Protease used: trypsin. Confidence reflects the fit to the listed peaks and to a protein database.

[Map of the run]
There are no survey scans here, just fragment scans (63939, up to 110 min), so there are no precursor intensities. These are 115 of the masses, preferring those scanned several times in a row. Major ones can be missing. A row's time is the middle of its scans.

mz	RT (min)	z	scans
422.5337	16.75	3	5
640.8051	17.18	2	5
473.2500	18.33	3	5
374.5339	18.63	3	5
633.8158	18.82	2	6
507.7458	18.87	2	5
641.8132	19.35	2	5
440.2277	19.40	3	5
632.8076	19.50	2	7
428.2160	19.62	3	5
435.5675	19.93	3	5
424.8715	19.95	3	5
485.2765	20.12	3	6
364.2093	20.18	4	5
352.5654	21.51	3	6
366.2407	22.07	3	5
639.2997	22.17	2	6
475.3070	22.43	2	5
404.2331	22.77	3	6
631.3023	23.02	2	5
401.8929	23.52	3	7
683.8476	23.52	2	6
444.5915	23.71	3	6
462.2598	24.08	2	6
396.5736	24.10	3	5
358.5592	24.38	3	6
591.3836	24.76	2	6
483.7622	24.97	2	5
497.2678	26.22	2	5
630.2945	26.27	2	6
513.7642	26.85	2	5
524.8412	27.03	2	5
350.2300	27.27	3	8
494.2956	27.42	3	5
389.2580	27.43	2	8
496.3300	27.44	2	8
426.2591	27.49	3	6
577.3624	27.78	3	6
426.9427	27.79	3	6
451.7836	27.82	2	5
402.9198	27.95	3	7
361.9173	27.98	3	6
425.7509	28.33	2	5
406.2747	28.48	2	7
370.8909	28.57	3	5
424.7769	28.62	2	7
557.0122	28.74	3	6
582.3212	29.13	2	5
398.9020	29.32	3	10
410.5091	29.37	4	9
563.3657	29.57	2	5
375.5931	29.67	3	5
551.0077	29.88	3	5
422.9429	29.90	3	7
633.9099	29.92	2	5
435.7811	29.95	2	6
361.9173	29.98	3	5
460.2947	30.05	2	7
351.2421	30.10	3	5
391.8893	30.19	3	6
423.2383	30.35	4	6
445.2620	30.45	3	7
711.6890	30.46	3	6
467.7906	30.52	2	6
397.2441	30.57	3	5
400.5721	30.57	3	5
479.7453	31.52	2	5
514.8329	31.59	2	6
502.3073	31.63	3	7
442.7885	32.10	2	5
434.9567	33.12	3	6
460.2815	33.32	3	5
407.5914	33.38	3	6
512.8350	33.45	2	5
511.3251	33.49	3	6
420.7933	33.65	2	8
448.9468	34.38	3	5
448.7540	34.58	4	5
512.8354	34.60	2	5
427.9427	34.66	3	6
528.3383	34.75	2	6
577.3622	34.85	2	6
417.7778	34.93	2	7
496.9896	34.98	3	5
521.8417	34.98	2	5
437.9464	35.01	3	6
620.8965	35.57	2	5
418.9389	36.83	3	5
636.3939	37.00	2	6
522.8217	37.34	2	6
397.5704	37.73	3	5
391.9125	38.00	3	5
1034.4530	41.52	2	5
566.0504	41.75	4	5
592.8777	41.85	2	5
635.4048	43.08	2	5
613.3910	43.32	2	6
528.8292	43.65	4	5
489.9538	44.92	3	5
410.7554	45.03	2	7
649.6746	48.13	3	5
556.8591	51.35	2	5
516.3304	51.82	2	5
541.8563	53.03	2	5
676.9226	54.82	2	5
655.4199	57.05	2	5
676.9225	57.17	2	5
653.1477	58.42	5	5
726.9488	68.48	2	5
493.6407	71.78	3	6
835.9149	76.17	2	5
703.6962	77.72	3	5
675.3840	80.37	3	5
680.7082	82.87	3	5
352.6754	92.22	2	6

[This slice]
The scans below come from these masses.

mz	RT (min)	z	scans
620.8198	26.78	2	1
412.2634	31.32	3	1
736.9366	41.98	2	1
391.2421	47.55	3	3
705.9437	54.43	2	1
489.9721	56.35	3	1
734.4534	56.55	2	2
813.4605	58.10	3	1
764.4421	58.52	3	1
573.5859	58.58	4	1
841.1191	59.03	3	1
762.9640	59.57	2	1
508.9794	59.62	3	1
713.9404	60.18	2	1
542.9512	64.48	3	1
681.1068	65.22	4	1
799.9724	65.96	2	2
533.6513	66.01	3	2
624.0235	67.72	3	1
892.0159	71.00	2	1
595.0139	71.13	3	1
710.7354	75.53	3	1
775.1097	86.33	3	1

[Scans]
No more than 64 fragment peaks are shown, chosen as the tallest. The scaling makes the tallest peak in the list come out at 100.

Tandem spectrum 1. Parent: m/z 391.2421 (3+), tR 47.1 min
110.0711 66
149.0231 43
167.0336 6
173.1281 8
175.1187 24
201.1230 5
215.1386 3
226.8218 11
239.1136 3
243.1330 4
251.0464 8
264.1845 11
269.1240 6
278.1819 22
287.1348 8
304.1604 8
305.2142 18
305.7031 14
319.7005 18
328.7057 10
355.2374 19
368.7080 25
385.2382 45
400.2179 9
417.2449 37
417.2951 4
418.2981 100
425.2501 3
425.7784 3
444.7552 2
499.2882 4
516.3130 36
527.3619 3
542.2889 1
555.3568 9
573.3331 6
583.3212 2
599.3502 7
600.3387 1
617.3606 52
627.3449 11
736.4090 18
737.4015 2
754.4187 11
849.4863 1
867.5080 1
Labelled peaks:
418.2981,b1
110.0711,imm H
617.3606,y5
385.2382,parent-H2O^3+
417.2449,y3
516.3130,y4
368.7080,y6-H2O^2+
175.1187,y1
278.1819,b2^2+
319.7005,b3-H2O^2+
305.2142,cleaved tag
736.4090,y6-H2O
754.4187,y6
328.7057,b3^2+
555.3568,b2
400.2179,y3-NH3
287.1348,y2-NH3
173.1281,int TV-CO
304.1604,y2
599.3502,y5-H2O
201.1230,int TV
499.2882,y4-NH3
243.1330,int LE
239.1136,int HT
527.3619,a2
425.7784,b5-H2O^2+
215.1386,int LE-CO
600.3387,y5-NH3
Ranking:
- [TMTpro]-LHTVLER [firm, 99%]

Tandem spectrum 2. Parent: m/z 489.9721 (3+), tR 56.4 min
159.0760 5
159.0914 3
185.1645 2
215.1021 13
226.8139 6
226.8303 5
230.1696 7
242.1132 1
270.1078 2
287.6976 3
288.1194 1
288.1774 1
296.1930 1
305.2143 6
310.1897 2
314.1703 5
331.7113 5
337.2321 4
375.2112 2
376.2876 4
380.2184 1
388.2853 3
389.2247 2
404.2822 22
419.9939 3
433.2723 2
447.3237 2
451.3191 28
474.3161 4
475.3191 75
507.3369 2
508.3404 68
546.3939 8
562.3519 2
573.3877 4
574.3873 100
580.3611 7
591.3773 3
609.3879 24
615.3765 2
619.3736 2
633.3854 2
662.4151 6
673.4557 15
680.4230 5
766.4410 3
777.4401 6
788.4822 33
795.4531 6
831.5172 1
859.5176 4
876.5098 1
Labelled peaks:
574.3873,b3
475.3191,b2
508.3404,y2
788.4822,b5
451.3191,y1
609.3879,y3
404.2822,b1
673.4557,b4
215.1021,int VD
546.3939,a3
305.2143,cleaved tag
777.4401,y5-H2O
795.4531,y5
662.4151,y4-H2O
680.4230,y4
331.7113,y4-H2O^2+
159.0760,int TG
314.1703,int VVD
376.2876,a1
859.5176,b6
591.3773,y3-H2O
389.2247,y5-H2O^2+
270.1078,int DAT-H2O
447.3237,a2
296.1930,y3-H2O^2+
876.5098,y6-H2O
288.1194,int DAT
Ranking:
- [TMTpro]-VAVVDATGK[TMTpro] [firm, 99%]

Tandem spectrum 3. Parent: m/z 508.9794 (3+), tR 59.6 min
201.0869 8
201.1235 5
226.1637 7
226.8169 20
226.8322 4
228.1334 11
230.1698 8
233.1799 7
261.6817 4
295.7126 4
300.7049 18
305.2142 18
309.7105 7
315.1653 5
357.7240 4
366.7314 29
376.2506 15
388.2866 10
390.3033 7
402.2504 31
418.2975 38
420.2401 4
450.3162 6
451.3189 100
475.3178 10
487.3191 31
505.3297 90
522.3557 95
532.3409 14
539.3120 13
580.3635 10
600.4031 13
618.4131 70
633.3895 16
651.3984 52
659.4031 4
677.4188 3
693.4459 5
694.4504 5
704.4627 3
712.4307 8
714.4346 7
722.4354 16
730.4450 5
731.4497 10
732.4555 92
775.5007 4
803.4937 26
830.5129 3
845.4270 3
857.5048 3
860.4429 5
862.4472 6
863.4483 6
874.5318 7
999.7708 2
Labelled peaks:
451.3189,y1
522.3557,y2
732.4555,b4
505.3297,b2
618.4131,b3
651.3984,y3
418.2975,b1
487.3191,b2-H2O
803.4937,b5
305.2142,cleaved tag
722.4354,y4
633.3895,y3-H2O
600.4031,b3-H2O
228.1334,int IN
201.0869,int AE
390.3033,a1
226.1637,y1^2+
874.5318,b6
201.1235,int SI
315.1653,int SIN
775.5007,a5
261.6817,y2^2+
857.5048,b6-NH3
704.4627,a4
Ranking:
- [TMTpro]-ISINAAEAK[TMTpro] [firm, 99%]

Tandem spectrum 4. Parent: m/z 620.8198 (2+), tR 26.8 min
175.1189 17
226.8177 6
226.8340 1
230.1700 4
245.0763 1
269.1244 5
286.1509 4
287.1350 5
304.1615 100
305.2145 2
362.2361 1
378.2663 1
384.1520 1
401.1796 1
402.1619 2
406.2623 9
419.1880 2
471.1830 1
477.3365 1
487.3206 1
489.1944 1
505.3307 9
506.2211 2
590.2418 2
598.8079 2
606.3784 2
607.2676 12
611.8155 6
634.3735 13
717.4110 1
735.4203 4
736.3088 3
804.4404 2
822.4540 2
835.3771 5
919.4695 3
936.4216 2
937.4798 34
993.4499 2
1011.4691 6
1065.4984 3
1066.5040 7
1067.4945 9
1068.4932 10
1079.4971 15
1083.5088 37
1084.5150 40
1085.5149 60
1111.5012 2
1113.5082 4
Labelled peaks:
304.1615,y2
937.4798,b6
175.1189,y1
634.3735,b3
607.2676,y5
406.2623,b1
505.3307,b2
611.8155,parent-H2O^2+
835.3771,y7
287.1350,y2-NH3
735.4203,b4
286.1509,y2-H2O
919.4695,b6-H2O
736.3088,y6
402.1619,y3-NH3
822.4540,b5
305.2145,cleaved tag
506.2211,y4
804.4404,b5-H2O
590.2418,y5-NH3
606.3784,a3
419.1880,y3
378.2663,a1
717.4110,b4-H2O
477.3365,a2
245.0763,int DE
489.1944,y4-NH3
487.3206,b2-H2O
401.1796,y3-H2O
Ranking:
- [TMTpro]-TVETSDER [firm, 99%]

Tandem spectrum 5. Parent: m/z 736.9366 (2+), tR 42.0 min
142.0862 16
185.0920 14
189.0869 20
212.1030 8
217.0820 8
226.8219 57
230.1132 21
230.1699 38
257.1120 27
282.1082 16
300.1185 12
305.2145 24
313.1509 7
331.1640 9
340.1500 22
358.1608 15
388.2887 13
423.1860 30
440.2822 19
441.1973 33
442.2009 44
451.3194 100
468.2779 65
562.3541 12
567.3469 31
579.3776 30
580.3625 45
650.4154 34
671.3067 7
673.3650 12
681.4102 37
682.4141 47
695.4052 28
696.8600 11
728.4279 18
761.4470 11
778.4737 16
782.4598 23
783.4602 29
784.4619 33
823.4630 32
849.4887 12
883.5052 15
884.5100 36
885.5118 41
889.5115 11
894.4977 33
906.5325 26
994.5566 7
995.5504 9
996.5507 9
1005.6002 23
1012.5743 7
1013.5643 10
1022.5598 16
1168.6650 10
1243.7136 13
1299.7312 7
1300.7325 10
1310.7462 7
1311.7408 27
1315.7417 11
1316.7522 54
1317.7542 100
Labelled peaks:
451.3194,y1
468.2779,b1
650.4154,y3
894.4977,b5
823.4630,b4
567.3469,b2
579.3776,y2
695.4052,b3
906.5325,y5
305.2145,cleaved tag
1005.6002,y6
440.2822,a1
728.4279,parent-NH3^2+
778.4737,y4
1022.5598,b6
562.3541,y2-NH3
889.5115,y5-NH3
761.4470,y4-NH3
Ranking:
- [TMTpro]-YVQQAQK[TMTpro] [firm, 99%]

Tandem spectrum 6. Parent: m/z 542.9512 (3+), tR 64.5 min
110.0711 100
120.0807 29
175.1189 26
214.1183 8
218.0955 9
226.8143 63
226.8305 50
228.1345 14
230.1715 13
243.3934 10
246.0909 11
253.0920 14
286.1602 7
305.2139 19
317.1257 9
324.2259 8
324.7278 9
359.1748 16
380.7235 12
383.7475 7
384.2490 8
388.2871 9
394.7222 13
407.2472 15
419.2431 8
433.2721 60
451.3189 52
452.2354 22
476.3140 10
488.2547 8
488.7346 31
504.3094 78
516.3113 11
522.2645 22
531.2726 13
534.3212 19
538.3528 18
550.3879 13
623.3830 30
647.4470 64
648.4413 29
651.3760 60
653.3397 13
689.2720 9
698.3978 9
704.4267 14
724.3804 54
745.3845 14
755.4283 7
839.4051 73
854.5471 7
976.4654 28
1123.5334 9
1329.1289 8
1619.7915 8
Labelled peaks:
110.0711,imm H
504.3094,b2
839.4051,y7
433.2721,b1
651.3760,b3
724.3804,y6
488.7346,y8^2+
623.3830,a3
120.0807,imm F
976.4654,y8
175.1189,y1
452.2354,b5^2+
522.2645,b7-H2O^2+
305.2139,cleaved tag
253.0920,int HD
394.7222,b4^2+
531.2726,b7^2+
653.3397,y5
476.3140,a2
1123.5334,y9
419.2431,y3
Ranking:
- [TMTpro]-QAFHDASFMLR [firm, 99%]

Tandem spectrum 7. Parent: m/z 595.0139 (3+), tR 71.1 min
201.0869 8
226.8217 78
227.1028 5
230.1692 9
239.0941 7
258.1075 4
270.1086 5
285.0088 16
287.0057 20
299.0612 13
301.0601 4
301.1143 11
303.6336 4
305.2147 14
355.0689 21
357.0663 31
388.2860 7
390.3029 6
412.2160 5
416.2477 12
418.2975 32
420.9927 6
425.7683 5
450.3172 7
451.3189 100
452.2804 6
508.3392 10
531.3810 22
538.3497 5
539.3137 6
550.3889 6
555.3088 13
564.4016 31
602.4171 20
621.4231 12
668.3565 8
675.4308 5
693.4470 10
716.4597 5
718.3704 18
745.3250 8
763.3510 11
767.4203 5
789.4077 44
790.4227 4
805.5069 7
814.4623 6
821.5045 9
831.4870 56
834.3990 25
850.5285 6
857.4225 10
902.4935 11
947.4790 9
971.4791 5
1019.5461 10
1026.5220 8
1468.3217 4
Labelled peaks:
451.3189,y1
831.4870,b5
418.2975,b1
564.4016,y2
531.3810,b2
602.4171,b3
305.2147,cleaved tag
301.1143,int AND
693.4470,y3
1019.5461,b7
821.5045,y5
390.3029,a1
814.4623,b5-NH3
675.4308,y3-H2O
716.4597,b4
258.1075,int GAE
Ranking:
- [TMTpro]-IIANDMGAEIK[TMTpro] [firm, 99%]

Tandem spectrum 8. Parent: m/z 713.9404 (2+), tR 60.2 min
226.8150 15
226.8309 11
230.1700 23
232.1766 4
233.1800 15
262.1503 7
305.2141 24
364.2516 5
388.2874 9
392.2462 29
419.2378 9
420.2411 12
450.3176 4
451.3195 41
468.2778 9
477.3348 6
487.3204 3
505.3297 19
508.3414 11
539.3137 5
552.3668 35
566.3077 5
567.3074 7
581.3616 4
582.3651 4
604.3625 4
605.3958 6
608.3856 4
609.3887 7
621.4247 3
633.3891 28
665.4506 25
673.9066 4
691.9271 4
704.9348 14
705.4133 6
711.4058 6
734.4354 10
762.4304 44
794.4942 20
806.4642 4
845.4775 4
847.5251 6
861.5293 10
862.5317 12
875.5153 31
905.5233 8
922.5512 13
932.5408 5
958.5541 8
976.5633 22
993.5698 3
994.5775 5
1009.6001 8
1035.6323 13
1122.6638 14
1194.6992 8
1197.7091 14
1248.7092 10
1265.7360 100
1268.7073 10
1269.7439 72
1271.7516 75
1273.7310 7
Labelled peaks:
762.4304,b4
451.3195,y1
552.3668,y2
875.5153,b5
392.2462,b1
633.3891,b3
665.4506,y3
305.2141,cleaved tag
976.5633,b6
794.4942,y4
505.3297,b2
704.9348,parent-H2O^2+
922.5512,y5
1035.6323,y6
734.4354,a4
958.5541,b6-H2O
905.5233,y5-NH3
605.3958,a3
477.3348,a2
847.5251,a5
364.2516,a1
487.3204,b2-H2O
Ranking:
- [TMTpro]-SLQELTK[TMTpro] [firm, 99%]

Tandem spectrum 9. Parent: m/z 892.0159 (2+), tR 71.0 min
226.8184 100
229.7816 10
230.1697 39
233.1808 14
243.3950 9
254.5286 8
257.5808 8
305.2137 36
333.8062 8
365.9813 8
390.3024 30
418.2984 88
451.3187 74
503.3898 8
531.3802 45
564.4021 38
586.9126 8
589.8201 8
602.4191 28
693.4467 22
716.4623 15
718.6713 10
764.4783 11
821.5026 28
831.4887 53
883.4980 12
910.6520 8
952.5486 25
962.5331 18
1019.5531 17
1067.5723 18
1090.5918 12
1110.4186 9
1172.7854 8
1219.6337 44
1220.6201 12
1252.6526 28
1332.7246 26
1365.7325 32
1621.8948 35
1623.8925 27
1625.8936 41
Same neutral mass as scan 7, at another charge and at about the same time. Shared peaks include that scan's b3, b4, b5, b7, y1, y2, y3 and y5.
Labelled peaks:
418.2984,b1
451.3187,y1
831.4887,b5
531.3802,b2
1219.6337,b9
564.4021,y2
305.2137,cleaved tag
1365.7325,y10
390.3024,a1
821.5026,y5
602.4191,b3
1252.6526,y9
1332.7246,b10
952.5486,y6
693.4467,y3
1067.5723,y7
962.5331,b6
1019.5531,b7
716.4623,b4
1090.5918,b8
883.4980,parent-NH3^2+
764.4783,y4
503.3898,a2
Ranking:
- [TMTpro]-IIANDMGAEIK[TMTpro] [firm, 99%]

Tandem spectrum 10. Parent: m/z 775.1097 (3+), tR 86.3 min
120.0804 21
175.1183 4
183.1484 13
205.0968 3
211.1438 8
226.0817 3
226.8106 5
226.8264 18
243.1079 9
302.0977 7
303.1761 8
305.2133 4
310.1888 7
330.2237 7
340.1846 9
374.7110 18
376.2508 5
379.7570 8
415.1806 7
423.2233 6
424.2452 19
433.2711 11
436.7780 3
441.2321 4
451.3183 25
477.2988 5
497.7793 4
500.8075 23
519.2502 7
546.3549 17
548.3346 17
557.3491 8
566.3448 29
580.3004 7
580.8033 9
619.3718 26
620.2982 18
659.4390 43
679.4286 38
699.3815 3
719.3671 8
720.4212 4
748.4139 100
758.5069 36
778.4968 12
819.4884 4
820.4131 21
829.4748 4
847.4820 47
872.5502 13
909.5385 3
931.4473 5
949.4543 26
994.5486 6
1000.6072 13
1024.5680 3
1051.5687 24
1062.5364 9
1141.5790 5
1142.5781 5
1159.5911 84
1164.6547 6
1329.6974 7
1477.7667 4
Labelled peaks:
659.4390,b3
679.4286,y3
758.5069,b4
566.3448,y2
451.3183,y1
546.3549,b2
548.3346,y2-H2O
1000.6072,b6
872.5502,b5
778.4968,y4
433.2711,b1
415.1806,int LGED
302.0977,int GED
305.2133,cleaved tag
1024.5680,y6
909.5385,y5
Ranking:
- [TMTpro]-QLLVNQLGEDMVLDK[TMTpro] [firm, 99%]
Probable second peptide in the scan: [TMTpro]-ATAAEVFGLPLETVTSEQR [z=3] - y1 175.1183, y2 303.1761, b2 477.2988, y4 519.2502, b4 619.3718, y5 620.2982, y6 719.3671, b5 748.4139, y7 820.4131, b6 847.4820, y8 949.4543, b7 994.5486, b8 1051.5687, y9 1062.5364, y10 1159.5911, b9 1164.6547, y12 1329.6974

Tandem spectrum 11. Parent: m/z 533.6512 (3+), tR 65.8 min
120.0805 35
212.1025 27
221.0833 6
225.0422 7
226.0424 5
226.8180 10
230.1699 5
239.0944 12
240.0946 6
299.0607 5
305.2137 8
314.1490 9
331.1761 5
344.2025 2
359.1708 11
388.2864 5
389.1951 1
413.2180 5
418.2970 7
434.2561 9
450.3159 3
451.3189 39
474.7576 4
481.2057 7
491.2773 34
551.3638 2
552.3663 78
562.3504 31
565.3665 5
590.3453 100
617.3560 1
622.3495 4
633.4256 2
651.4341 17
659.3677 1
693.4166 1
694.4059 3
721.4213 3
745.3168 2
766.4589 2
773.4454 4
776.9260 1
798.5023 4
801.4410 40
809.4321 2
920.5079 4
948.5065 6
Labelled peaks:
590.3453,b3
552.3663,y2
801.4410,b5
451.3189,y1
120.0805,imm F
491.2773,b2
562.3504,a3
212.1025,int PN
651.4341,y3
359.1708,int PNF
434.2561,b1
305.2137,cleaved tag
948.5065,b6
920.5079,a6
773.4454,a5
798.5023,y4
633.4256,y3-H2O
Ranking:
- [TMTpro]-EGVPNFVTK[TMTpro] [firm, 99%]

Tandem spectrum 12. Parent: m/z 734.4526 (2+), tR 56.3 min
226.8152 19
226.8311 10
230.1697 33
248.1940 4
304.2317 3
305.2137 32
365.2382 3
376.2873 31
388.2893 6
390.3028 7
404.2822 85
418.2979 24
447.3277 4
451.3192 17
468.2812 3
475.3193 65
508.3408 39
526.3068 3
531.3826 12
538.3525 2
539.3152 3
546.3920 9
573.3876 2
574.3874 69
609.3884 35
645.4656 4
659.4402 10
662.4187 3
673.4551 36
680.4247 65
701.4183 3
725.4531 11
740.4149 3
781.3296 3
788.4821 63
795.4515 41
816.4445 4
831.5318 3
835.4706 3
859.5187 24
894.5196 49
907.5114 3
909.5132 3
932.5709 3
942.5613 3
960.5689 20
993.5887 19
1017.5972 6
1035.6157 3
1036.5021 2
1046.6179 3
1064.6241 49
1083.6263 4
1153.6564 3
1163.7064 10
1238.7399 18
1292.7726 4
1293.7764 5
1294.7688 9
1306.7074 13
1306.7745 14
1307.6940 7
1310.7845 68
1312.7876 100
Same neutral mass as scan 2, at another charge and at about the same time. Shared peaks include scan 2's b4, b5, b6, y1, y2, y3, y4 and y5.
Labelled peaks:
404.2822,b1
574.3874,b3
475.3193,b2
680.4247,y4
788.4821,b5
894.5196,y6
1064.6241,y8
795.4515,y5
508.3408,y2
673.4551,b4
609.3884,y3
305.2137,cleaved tag
376.2873,a1
859.5187,b6
960.5689,b7
993.5887,y7
451.3192,y1
725.4531,parent-H2O^2+
546.3920,a3
1017.5972,b8
447.3277,a2
645.4656,a4
932.5709,a7
1046.6179,y8-H2O
662.4187,y4-H2O
942.5613,b7-H2O
Ranking:
- [TMTpro]-VAVVDATGK[TMTpro] [firm, 99%]

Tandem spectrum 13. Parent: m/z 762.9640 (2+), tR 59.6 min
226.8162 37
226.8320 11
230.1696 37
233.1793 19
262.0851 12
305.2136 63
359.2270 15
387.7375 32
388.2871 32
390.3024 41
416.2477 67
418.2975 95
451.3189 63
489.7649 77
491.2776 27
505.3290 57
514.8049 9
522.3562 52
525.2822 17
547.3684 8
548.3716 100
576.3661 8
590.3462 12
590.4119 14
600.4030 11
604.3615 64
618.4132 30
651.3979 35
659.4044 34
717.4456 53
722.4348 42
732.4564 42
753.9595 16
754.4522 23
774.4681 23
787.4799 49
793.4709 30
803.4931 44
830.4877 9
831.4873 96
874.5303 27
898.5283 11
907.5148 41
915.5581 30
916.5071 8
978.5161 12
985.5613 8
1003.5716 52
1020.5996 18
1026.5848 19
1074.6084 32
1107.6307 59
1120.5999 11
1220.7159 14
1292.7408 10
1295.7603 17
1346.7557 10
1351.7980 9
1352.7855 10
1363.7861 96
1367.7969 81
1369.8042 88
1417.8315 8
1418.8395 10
Same neutral mass as scan 3, at another charge and at about the same time. Shared peaks include scan 3's b3, b4, b5, b6, y1, y2, y3 and y4.
Labelled peaks:
418.2975,b1
305.2136,cleaved tag
451.3189,y1
1107.6307,y8
505.3290,b2
522.3562,y2
1003.5716,b7
803.4931,b5
722.4348,y4
732.4564,b4
390.3024,a1
907.5148,y6
651.3979,y3
1074.6084,b8
793.4709,y5
618.4132,b3
874.5303,b6
754.4522,parent-NH3^2+
1020.5996,y7
753.9595,parent-H2O^2+
600.4030,b3-H2O
985.5613,b7-H2O
Ranking:
- [TMTpro]-ISINAAEAK[TMTpro] [firm, 99%]

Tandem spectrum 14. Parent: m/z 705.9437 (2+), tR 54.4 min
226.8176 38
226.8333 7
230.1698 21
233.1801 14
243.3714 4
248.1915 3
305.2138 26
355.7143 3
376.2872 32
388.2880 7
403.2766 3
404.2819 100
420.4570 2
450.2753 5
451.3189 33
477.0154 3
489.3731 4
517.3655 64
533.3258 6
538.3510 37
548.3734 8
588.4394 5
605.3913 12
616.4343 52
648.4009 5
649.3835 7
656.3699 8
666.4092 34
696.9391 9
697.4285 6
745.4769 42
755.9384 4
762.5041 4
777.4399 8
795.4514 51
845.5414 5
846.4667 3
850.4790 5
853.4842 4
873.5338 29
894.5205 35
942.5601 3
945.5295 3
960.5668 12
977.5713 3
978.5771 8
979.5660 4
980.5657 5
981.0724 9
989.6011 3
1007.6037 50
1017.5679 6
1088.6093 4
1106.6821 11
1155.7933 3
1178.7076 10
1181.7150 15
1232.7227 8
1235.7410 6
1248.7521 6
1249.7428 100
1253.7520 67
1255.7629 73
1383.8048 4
Labelled peaks:
404.2819,b1
517.3655,b2
616.4343,b3
795.4514,y4
1007.6037,y6
745.4769,b4
538.3510,y2
894.5205,y5
666.4092,y3
451.3189,y1
376.2872,a1
873.5338,b5
305.2138,cleaved tag
960.5668,b6
696.9391,parent-H2O^2+
777.4399,y4-H2O
649.3835,y3-NH3
697.4285,parent-NH3^2+
845.5414,a5
648.4009,y3-H2O
588.4394,a3
489.3731,a2
989.6011,y6-H2O
942.5601,b6-H2O
Ranking:
- [TMTpro]-VLVEQSK[TMTpro] [firm, 99%]

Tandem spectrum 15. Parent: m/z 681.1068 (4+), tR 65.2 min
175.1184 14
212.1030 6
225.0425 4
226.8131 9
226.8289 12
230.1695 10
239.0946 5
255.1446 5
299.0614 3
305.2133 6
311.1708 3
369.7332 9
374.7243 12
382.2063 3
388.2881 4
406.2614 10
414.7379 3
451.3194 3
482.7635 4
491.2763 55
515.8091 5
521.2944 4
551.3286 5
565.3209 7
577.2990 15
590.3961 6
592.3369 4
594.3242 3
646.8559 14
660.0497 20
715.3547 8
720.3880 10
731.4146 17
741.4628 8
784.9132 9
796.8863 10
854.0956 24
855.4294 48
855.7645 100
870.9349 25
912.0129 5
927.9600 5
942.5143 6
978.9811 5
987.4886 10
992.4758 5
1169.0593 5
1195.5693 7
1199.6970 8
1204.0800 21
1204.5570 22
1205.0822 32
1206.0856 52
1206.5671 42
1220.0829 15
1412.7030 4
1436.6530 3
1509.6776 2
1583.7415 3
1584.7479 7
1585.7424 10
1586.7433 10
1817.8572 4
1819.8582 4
Labelled peaks:
491.2763,y5^2+
870.9349,b12^2+
731.4146,b3-NH3
577.2990,y7^2+
646.8559,b8^2+
175.1184,y1
374.7243,b3^2+
720.3880,b9^2+
987.4886,y14^2+
406.2614,b1
796.8863,y10^2+
369.7332,y3^2+
784.9132,b10^2+
715.3547,y9^2+
565.3209,b7^2+
590.3961,y2-NH3
305.2133,cleaved tag
942.5143,b5-NH3
992.4758,b14^2+
978.9811,y14-NH3^2+
927.9600,b13^2+
482.7635,y5-NH3^2+
592.3369,b2
521.2944,b6-NH3^2+
311.1708,int PNV
414.7379,b4-NH3^2+
382.2063,int PNVA
Ranking:
- [TMTpro]-TWRPNVAYFEGDNEMK[TMTpro]R [firm, 99%]

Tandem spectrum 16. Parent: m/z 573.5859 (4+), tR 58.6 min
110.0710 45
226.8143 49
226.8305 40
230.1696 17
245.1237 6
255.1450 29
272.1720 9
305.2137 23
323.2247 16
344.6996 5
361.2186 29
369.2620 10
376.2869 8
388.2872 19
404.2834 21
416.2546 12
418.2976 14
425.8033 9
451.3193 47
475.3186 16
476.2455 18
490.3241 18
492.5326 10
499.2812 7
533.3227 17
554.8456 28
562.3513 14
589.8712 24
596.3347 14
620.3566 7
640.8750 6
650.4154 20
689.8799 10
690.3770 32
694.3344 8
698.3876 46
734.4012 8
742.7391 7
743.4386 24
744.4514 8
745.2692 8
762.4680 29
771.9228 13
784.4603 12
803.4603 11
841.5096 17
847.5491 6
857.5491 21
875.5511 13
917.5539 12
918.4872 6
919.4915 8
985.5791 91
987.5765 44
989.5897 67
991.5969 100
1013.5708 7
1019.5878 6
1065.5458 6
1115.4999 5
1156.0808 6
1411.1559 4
Labelled peaks:
451.3193,y1
698.3876,b8^2+
305.2137,cleaved tag
650.4154,y3
533.3227,b2
418.2976,b1
562.3513,y2-NH3
771.9228,b9^2+
689.8799,b8-NH3^2+
734.4012,b4
620.3566,b3
640.8750,b7^2+
Ranking:
- [TMTpro]-LDSNGGK[TMTpro]DFVAQK[TMTpro] [firm, 99%]

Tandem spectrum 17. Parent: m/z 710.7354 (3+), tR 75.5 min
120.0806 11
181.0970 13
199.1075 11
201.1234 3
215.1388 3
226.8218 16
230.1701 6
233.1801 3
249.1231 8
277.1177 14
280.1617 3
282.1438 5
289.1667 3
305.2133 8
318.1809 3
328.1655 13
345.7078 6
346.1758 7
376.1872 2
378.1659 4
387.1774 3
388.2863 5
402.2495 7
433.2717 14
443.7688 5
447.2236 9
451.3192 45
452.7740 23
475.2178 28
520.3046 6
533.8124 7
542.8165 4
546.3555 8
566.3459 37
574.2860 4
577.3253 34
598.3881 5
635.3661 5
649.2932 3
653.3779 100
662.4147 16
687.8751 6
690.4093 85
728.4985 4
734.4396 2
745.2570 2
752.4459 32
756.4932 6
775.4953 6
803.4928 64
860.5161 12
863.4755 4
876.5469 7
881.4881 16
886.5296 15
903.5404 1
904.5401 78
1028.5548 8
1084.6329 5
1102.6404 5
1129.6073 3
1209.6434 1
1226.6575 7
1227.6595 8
Labelled peaks:
653.3779,y3
690.4093,b4
904.5401,b6
803.4928,b5
451.3192,y1
566.3459,y2
577.3253,b3
752.4459,y4
475.2178,int PTFE
662.4147,a4
881.4881,y5
886.5296,b6-H2O
433.2717,b1
277.1177,int FE
328.1655,int PTF-H2O
181.0970,int TP-H2O
199.1075,int TP
120.0806,imm F
447.2236,int TPTF
305.2133,cleaved tag
1028.5548,y6
1227.6595,y8 iso1
249.1231,int TF
346.1758,int PTF
1226.6575,y8
876.5469,a6
520.3046,b2
775.4953,a5
1102.6404,b8
635.3661,y3-H2O
1084.6329,b8-H2O
574.2860,int PTFEV
863.4755,y5-H2O
378.1659,int TFE
215.1388,int LT
1129.6073,y7
734.4396,y4-H2O
376.1872,int FEV
Ranking:
- [TMTpro]-QSGLLTPTFEVSDK[TMTpro] [firm, 99%]

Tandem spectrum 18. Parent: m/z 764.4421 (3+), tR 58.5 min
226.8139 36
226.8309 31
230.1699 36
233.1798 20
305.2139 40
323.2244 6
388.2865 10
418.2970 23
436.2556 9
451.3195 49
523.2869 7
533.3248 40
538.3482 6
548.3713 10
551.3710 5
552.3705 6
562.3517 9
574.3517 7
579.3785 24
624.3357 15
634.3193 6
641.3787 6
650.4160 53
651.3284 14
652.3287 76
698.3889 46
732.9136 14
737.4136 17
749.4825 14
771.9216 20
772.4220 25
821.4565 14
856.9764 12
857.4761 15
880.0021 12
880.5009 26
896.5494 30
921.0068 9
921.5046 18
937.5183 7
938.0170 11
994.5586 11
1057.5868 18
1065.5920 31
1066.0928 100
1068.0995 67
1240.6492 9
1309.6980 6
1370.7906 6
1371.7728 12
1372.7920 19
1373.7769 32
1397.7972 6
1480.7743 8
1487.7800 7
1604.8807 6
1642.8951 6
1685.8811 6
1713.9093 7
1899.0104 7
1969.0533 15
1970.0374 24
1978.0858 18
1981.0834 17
The same neutral mass as scan 16, at another charge and at about the same time. The peaks in common include scan 16's b1, b2, b8^2+, b9^2+, y1 and y3.
Labelled peaks:
650.4160,y3
451.3195,y1
698.3889,b8^2+
533.3248,b2
305.2139,cleaved tag
896.5494,y5
772.4220,b9^2+ iso1
579.3785,y2
418.2970,b1
771.9216,b9^2+
921.5046,b12^2+ iso1
857.4761,b11^2+ iso1
821.4565,b10^2+
749.4825,y4
880.0021,y11^2+
856.9764,b11^2+
994.5586,y6-NH3
938.0170,y12^2+ iso1
921.0068,b12^2+
562.3517,y2-NH3
937.5183,y12^2+
Ranking:
- [TMTpro]-LDSNGGK[TMTpro]DFVAQK[TMTpro] [firm, 99%]

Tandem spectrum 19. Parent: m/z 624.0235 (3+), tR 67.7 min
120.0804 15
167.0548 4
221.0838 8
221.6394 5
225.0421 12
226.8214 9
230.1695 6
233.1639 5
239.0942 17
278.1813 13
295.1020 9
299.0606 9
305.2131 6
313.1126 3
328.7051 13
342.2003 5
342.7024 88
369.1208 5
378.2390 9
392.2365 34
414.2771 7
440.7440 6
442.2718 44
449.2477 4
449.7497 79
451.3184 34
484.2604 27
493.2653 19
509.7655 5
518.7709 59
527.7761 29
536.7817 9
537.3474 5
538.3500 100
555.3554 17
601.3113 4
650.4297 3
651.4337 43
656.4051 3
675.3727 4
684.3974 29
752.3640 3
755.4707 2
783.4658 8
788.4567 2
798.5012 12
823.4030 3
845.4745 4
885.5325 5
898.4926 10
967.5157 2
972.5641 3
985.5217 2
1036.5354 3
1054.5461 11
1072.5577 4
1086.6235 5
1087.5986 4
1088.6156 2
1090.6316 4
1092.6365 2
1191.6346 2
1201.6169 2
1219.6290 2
Labelled peaks:
538.3500,y2
342.7024,b3^2+
449.7497,b5^2+
442.2718,b1
651.4337,y3
451.3184,y1
392.2365,b4^2+
527.7761,b7-H2O^2+
684.3974,b3
484.2604,b6-H2O^2+
493.2653,b6^2+
555.3554,b2
120.0804,imm F
278.1813,b2^2+
798.5012,y4
1054.5461,b7-H2O
898.4926,b5
536.7817,b7^2+
783.4658,b4
414.2771,a1
305.2131,cleaved tag
440.7440,b5-H2O^2+
221.6394,b1^2+
342.2003,int LEV
885.5325,y5
537.3474,b2-H2O
1072.5577,b7
1087.5986,y7
601.3113,b8-H2O^2+
972.5641,y6
656.4051,a3
985.5217,b6
967.5157,b6-H2O
1191.6346,a8
1201.6169,b8-H2O
755.4707,a4
1219.6290,b8
Ranking:
- [TMTpro]-HLEVDSSFLSK[TMTpro] [firm, 99%]

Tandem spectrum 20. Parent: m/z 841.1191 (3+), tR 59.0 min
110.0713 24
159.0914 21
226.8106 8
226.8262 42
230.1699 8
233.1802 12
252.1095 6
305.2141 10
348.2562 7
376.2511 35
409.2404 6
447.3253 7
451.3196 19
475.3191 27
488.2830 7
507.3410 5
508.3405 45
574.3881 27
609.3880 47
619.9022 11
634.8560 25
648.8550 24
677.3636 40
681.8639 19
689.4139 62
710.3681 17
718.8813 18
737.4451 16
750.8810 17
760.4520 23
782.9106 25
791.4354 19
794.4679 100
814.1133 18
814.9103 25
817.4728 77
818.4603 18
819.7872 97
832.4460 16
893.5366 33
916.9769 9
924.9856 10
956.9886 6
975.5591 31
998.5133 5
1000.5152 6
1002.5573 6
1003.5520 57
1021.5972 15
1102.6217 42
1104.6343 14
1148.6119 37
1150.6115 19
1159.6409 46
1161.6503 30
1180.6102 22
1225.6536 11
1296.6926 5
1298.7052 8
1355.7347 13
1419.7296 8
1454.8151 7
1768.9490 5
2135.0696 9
Labelled peaks:
794.4679,y5
819.7872,parent-CH4SO^3+
817.4728,b6
689.4139,b4
1003.5520,b7
609.3880,y3
1159.6409,b9
508.3405,y2
1102.6217,b8
677.3636,b11^2+
376.2511,b1
893.5366,y6
975.5591,a7
1161.6503,y9-CH4SO
574.3881,b3
475.3191,b2
814.9103,b13^2+
648.8550,b10^2+
110.0713,imm H
760.4520,b5
159.0914,imm W
451.3196,y1
1150.6115,y8-H2O
681.8639,y10^2+
750.8810,b12^2+
710.3681,y11^2+
737.4451,y4
1021.5972,y7
1104.6343,y8-CH4SO
1355.7347,y11-CH4SO
1225.6536,y9
305.2141,cleaved tag
916.9769,y15^2+
1419.7296,y11
1298.7052,y10-CH4SO
447.3253,a2
348.2562,a1
252.1095,int GHG
956.9886,b16^2+
1768.9490,y15-CH4SO
1296.6926,b10
Ranking:
- [TMTpro]-AVVDAGWVGHGM[Oxidation]QVGQTGK[TMTpro] [firm, 99%]

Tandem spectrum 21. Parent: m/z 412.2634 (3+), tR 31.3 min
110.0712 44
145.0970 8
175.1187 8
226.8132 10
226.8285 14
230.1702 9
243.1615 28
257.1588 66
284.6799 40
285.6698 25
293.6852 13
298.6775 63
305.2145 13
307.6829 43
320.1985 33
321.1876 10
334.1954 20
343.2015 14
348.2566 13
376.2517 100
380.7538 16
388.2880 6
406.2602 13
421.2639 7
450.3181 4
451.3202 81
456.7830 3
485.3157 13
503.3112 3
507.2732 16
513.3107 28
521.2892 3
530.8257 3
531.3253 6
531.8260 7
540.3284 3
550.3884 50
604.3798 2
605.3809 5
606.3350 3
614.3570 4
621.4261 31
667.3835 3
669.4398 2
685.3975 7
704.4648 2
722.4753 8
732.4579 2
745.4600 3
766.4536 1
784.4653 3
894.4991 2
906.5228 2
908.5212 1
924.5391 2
Labelled peaks:
451.3202,y1
550.3884,y2
621.4261,y3
513.3107,b5
305.2145,cleaved tag
406.2602,parent-H2O^3+
722.4753,y4
685.3975,b7
614.3570,b6
667.3835,b7-H2O
784.4653,b8
704.4648,y4-H2O
766.4536,b8-H2O
Ranking:
- AINTLTAVK[TMTpro] [good, 85%]

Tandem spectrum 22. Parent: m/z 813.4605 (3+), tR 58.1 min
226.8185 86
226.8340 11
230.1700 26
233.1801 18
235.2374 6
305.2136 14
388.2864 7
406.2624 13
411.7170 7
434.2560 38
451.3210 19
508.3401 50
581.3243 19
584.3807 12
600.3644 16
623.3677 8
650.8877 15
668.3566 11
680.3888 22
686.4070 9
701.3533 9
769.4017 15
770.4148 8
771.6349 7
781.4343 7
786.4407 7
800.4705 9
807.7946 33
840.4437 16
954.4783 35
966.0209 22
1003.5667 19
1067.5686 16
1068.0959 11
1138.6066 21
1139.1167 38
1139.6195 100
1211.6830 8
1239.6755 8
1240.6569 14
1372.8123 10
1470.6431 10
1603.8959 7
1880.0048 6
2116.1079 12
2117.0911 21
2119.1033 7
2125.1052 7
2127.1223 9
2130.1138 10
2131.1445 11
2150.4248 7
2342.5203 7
Labelled peaks:
508.3401,y2
434.2560,b1
954.4783,b6
680.3888,y4
966.0209,b13^2+
1138.6066,b8
581.3243,b2
451.3210,y1
1067.5686,b7
600.3644,y6^2+
840.4437,b5
769.4017,b4
650.8877,y7^2+
305.2136,cleaved tag
406.2624,a1
668.3566,b3
686.4070,y8^2+
623.3677,y3
Ranking:
- [TMTpro]-EFSTANLATSK[TMTpro]GDGK[TMTpro] [firm, 99%]

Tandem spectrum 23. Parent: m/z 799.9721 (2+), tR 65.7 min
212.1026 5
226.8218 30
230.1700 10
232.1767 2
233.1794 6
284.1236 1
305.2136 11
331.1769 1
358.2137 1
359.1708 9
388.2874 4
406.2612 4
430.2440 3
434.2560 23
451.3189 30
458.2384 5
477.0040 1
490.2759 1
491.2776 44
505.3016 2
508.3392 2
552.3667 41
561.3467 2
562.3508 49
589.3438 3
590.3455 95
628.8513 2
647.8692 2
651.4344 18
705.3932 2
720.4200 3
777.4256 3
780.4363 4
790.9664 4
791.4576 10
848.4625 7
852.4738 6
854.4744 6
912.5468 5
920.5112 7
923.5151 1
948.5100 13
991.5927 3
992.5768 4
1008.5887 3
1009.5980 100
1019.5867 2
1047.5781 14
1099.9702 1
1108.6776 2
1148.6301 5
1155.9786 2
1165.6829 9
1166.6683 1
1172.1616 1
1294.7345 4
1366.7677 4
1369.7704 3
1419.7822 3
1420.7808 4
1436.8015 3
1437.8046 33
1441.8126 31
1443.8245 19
Same neutral mass as scan 11, in a different charge state and at about the same time. Shared peaks include scan 11's b1, b2, b3, b6, y1, y2 and y3.
Labelled peaks:
1009.5980,y6
590.3455,b3
562.3508,a3
491.2776,b2
552.3667,y2
451.3189,y1
434.2560,b1
651.4344,y3
1047.5781,b7
948.5100,b6
305.2136,cleaved tag
791.4576,parent-NH3^2+
1165.6829,y8
359.1708,int PNF
920.5112,a6
1148.6301,b8
458.2384,int VPNF
912.5468,y5
212.1026,int PN
406.2612,a1
992.5768,y6-NH3
790.9664,parent-H2O^2+
991.5927,y6-H2O
1019.5867,a7
505.3016,y6^2+
Ranking:
- [TMTpro]-EGVPNFVTK[TMTpro] [firm, 99%]

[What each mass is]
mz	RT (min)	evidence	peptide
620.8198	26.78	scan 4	[TMTpro]-TVETSDER
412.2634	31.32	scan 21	AINTLTAVK[TMTpro]
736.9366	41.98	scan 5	[TMTpro]-YVQQAQK[TMTpro]
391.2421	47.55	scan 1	[TMTpro]-LHTVLER
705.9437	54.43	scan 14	[TMTpro]-VLVEQSK[TMTpro]
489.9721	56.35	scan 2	[TMTpro]-VAVVDATGK[TMTpro]
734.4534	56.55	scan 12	[TMTpro]-VAVVDATGK[TMTpro]
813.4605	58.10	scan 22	[TMTpro]-EFSTANLATSK[TMTpro]GDGK[TMTpro]
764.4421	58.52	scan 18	[TMTpro]-LDSNGGK[TMTpro]DFVAQK[TMTpro]
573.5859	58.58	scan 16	[TMTpro]-LDSNGGK[TMTpro]DFVAQK[TMTpro]
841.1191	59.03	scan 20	[TMTpro]-AVVDAGWVGHGM[Oxidation]QVGQTGK[TMTpro]
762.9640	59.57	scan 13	[TMTpro]-ISINAAEAK[TMTpro]
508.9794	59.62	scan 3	[TMTpro]-ISINAAEAK[TMTpro]
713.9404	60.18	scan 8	[TMTpro]-SLQELTK[TMTpro]
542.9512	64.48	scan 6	[TMTpro]-QAFHDASFMLR
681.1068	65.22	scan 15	[TMTpro]-TWRPNVAYFEGDNEMK[TMTpro]R
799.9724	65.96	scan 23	[TMTpro]-EGVPNFVTK[TMTpro]
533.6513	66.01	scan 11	[TMTpro]-EGVPNFVTK[TMTpro]
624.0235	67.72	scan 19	[TMTpro]-HLEVDSSFLSK[TMTpro]
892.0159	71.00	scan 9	[TMTpro]-IIANDMGAEIK[TMTpro]
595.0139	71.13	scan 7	[TMTpro]-IIANDMGAEIK[TMTpro]
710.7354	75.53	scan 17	[TMTpro]-QSGLLTPTFEVSDK[TMTpro]
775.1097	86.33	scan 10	[TMTpro]-QLLVNQLGEDMVLDK[TMTpro]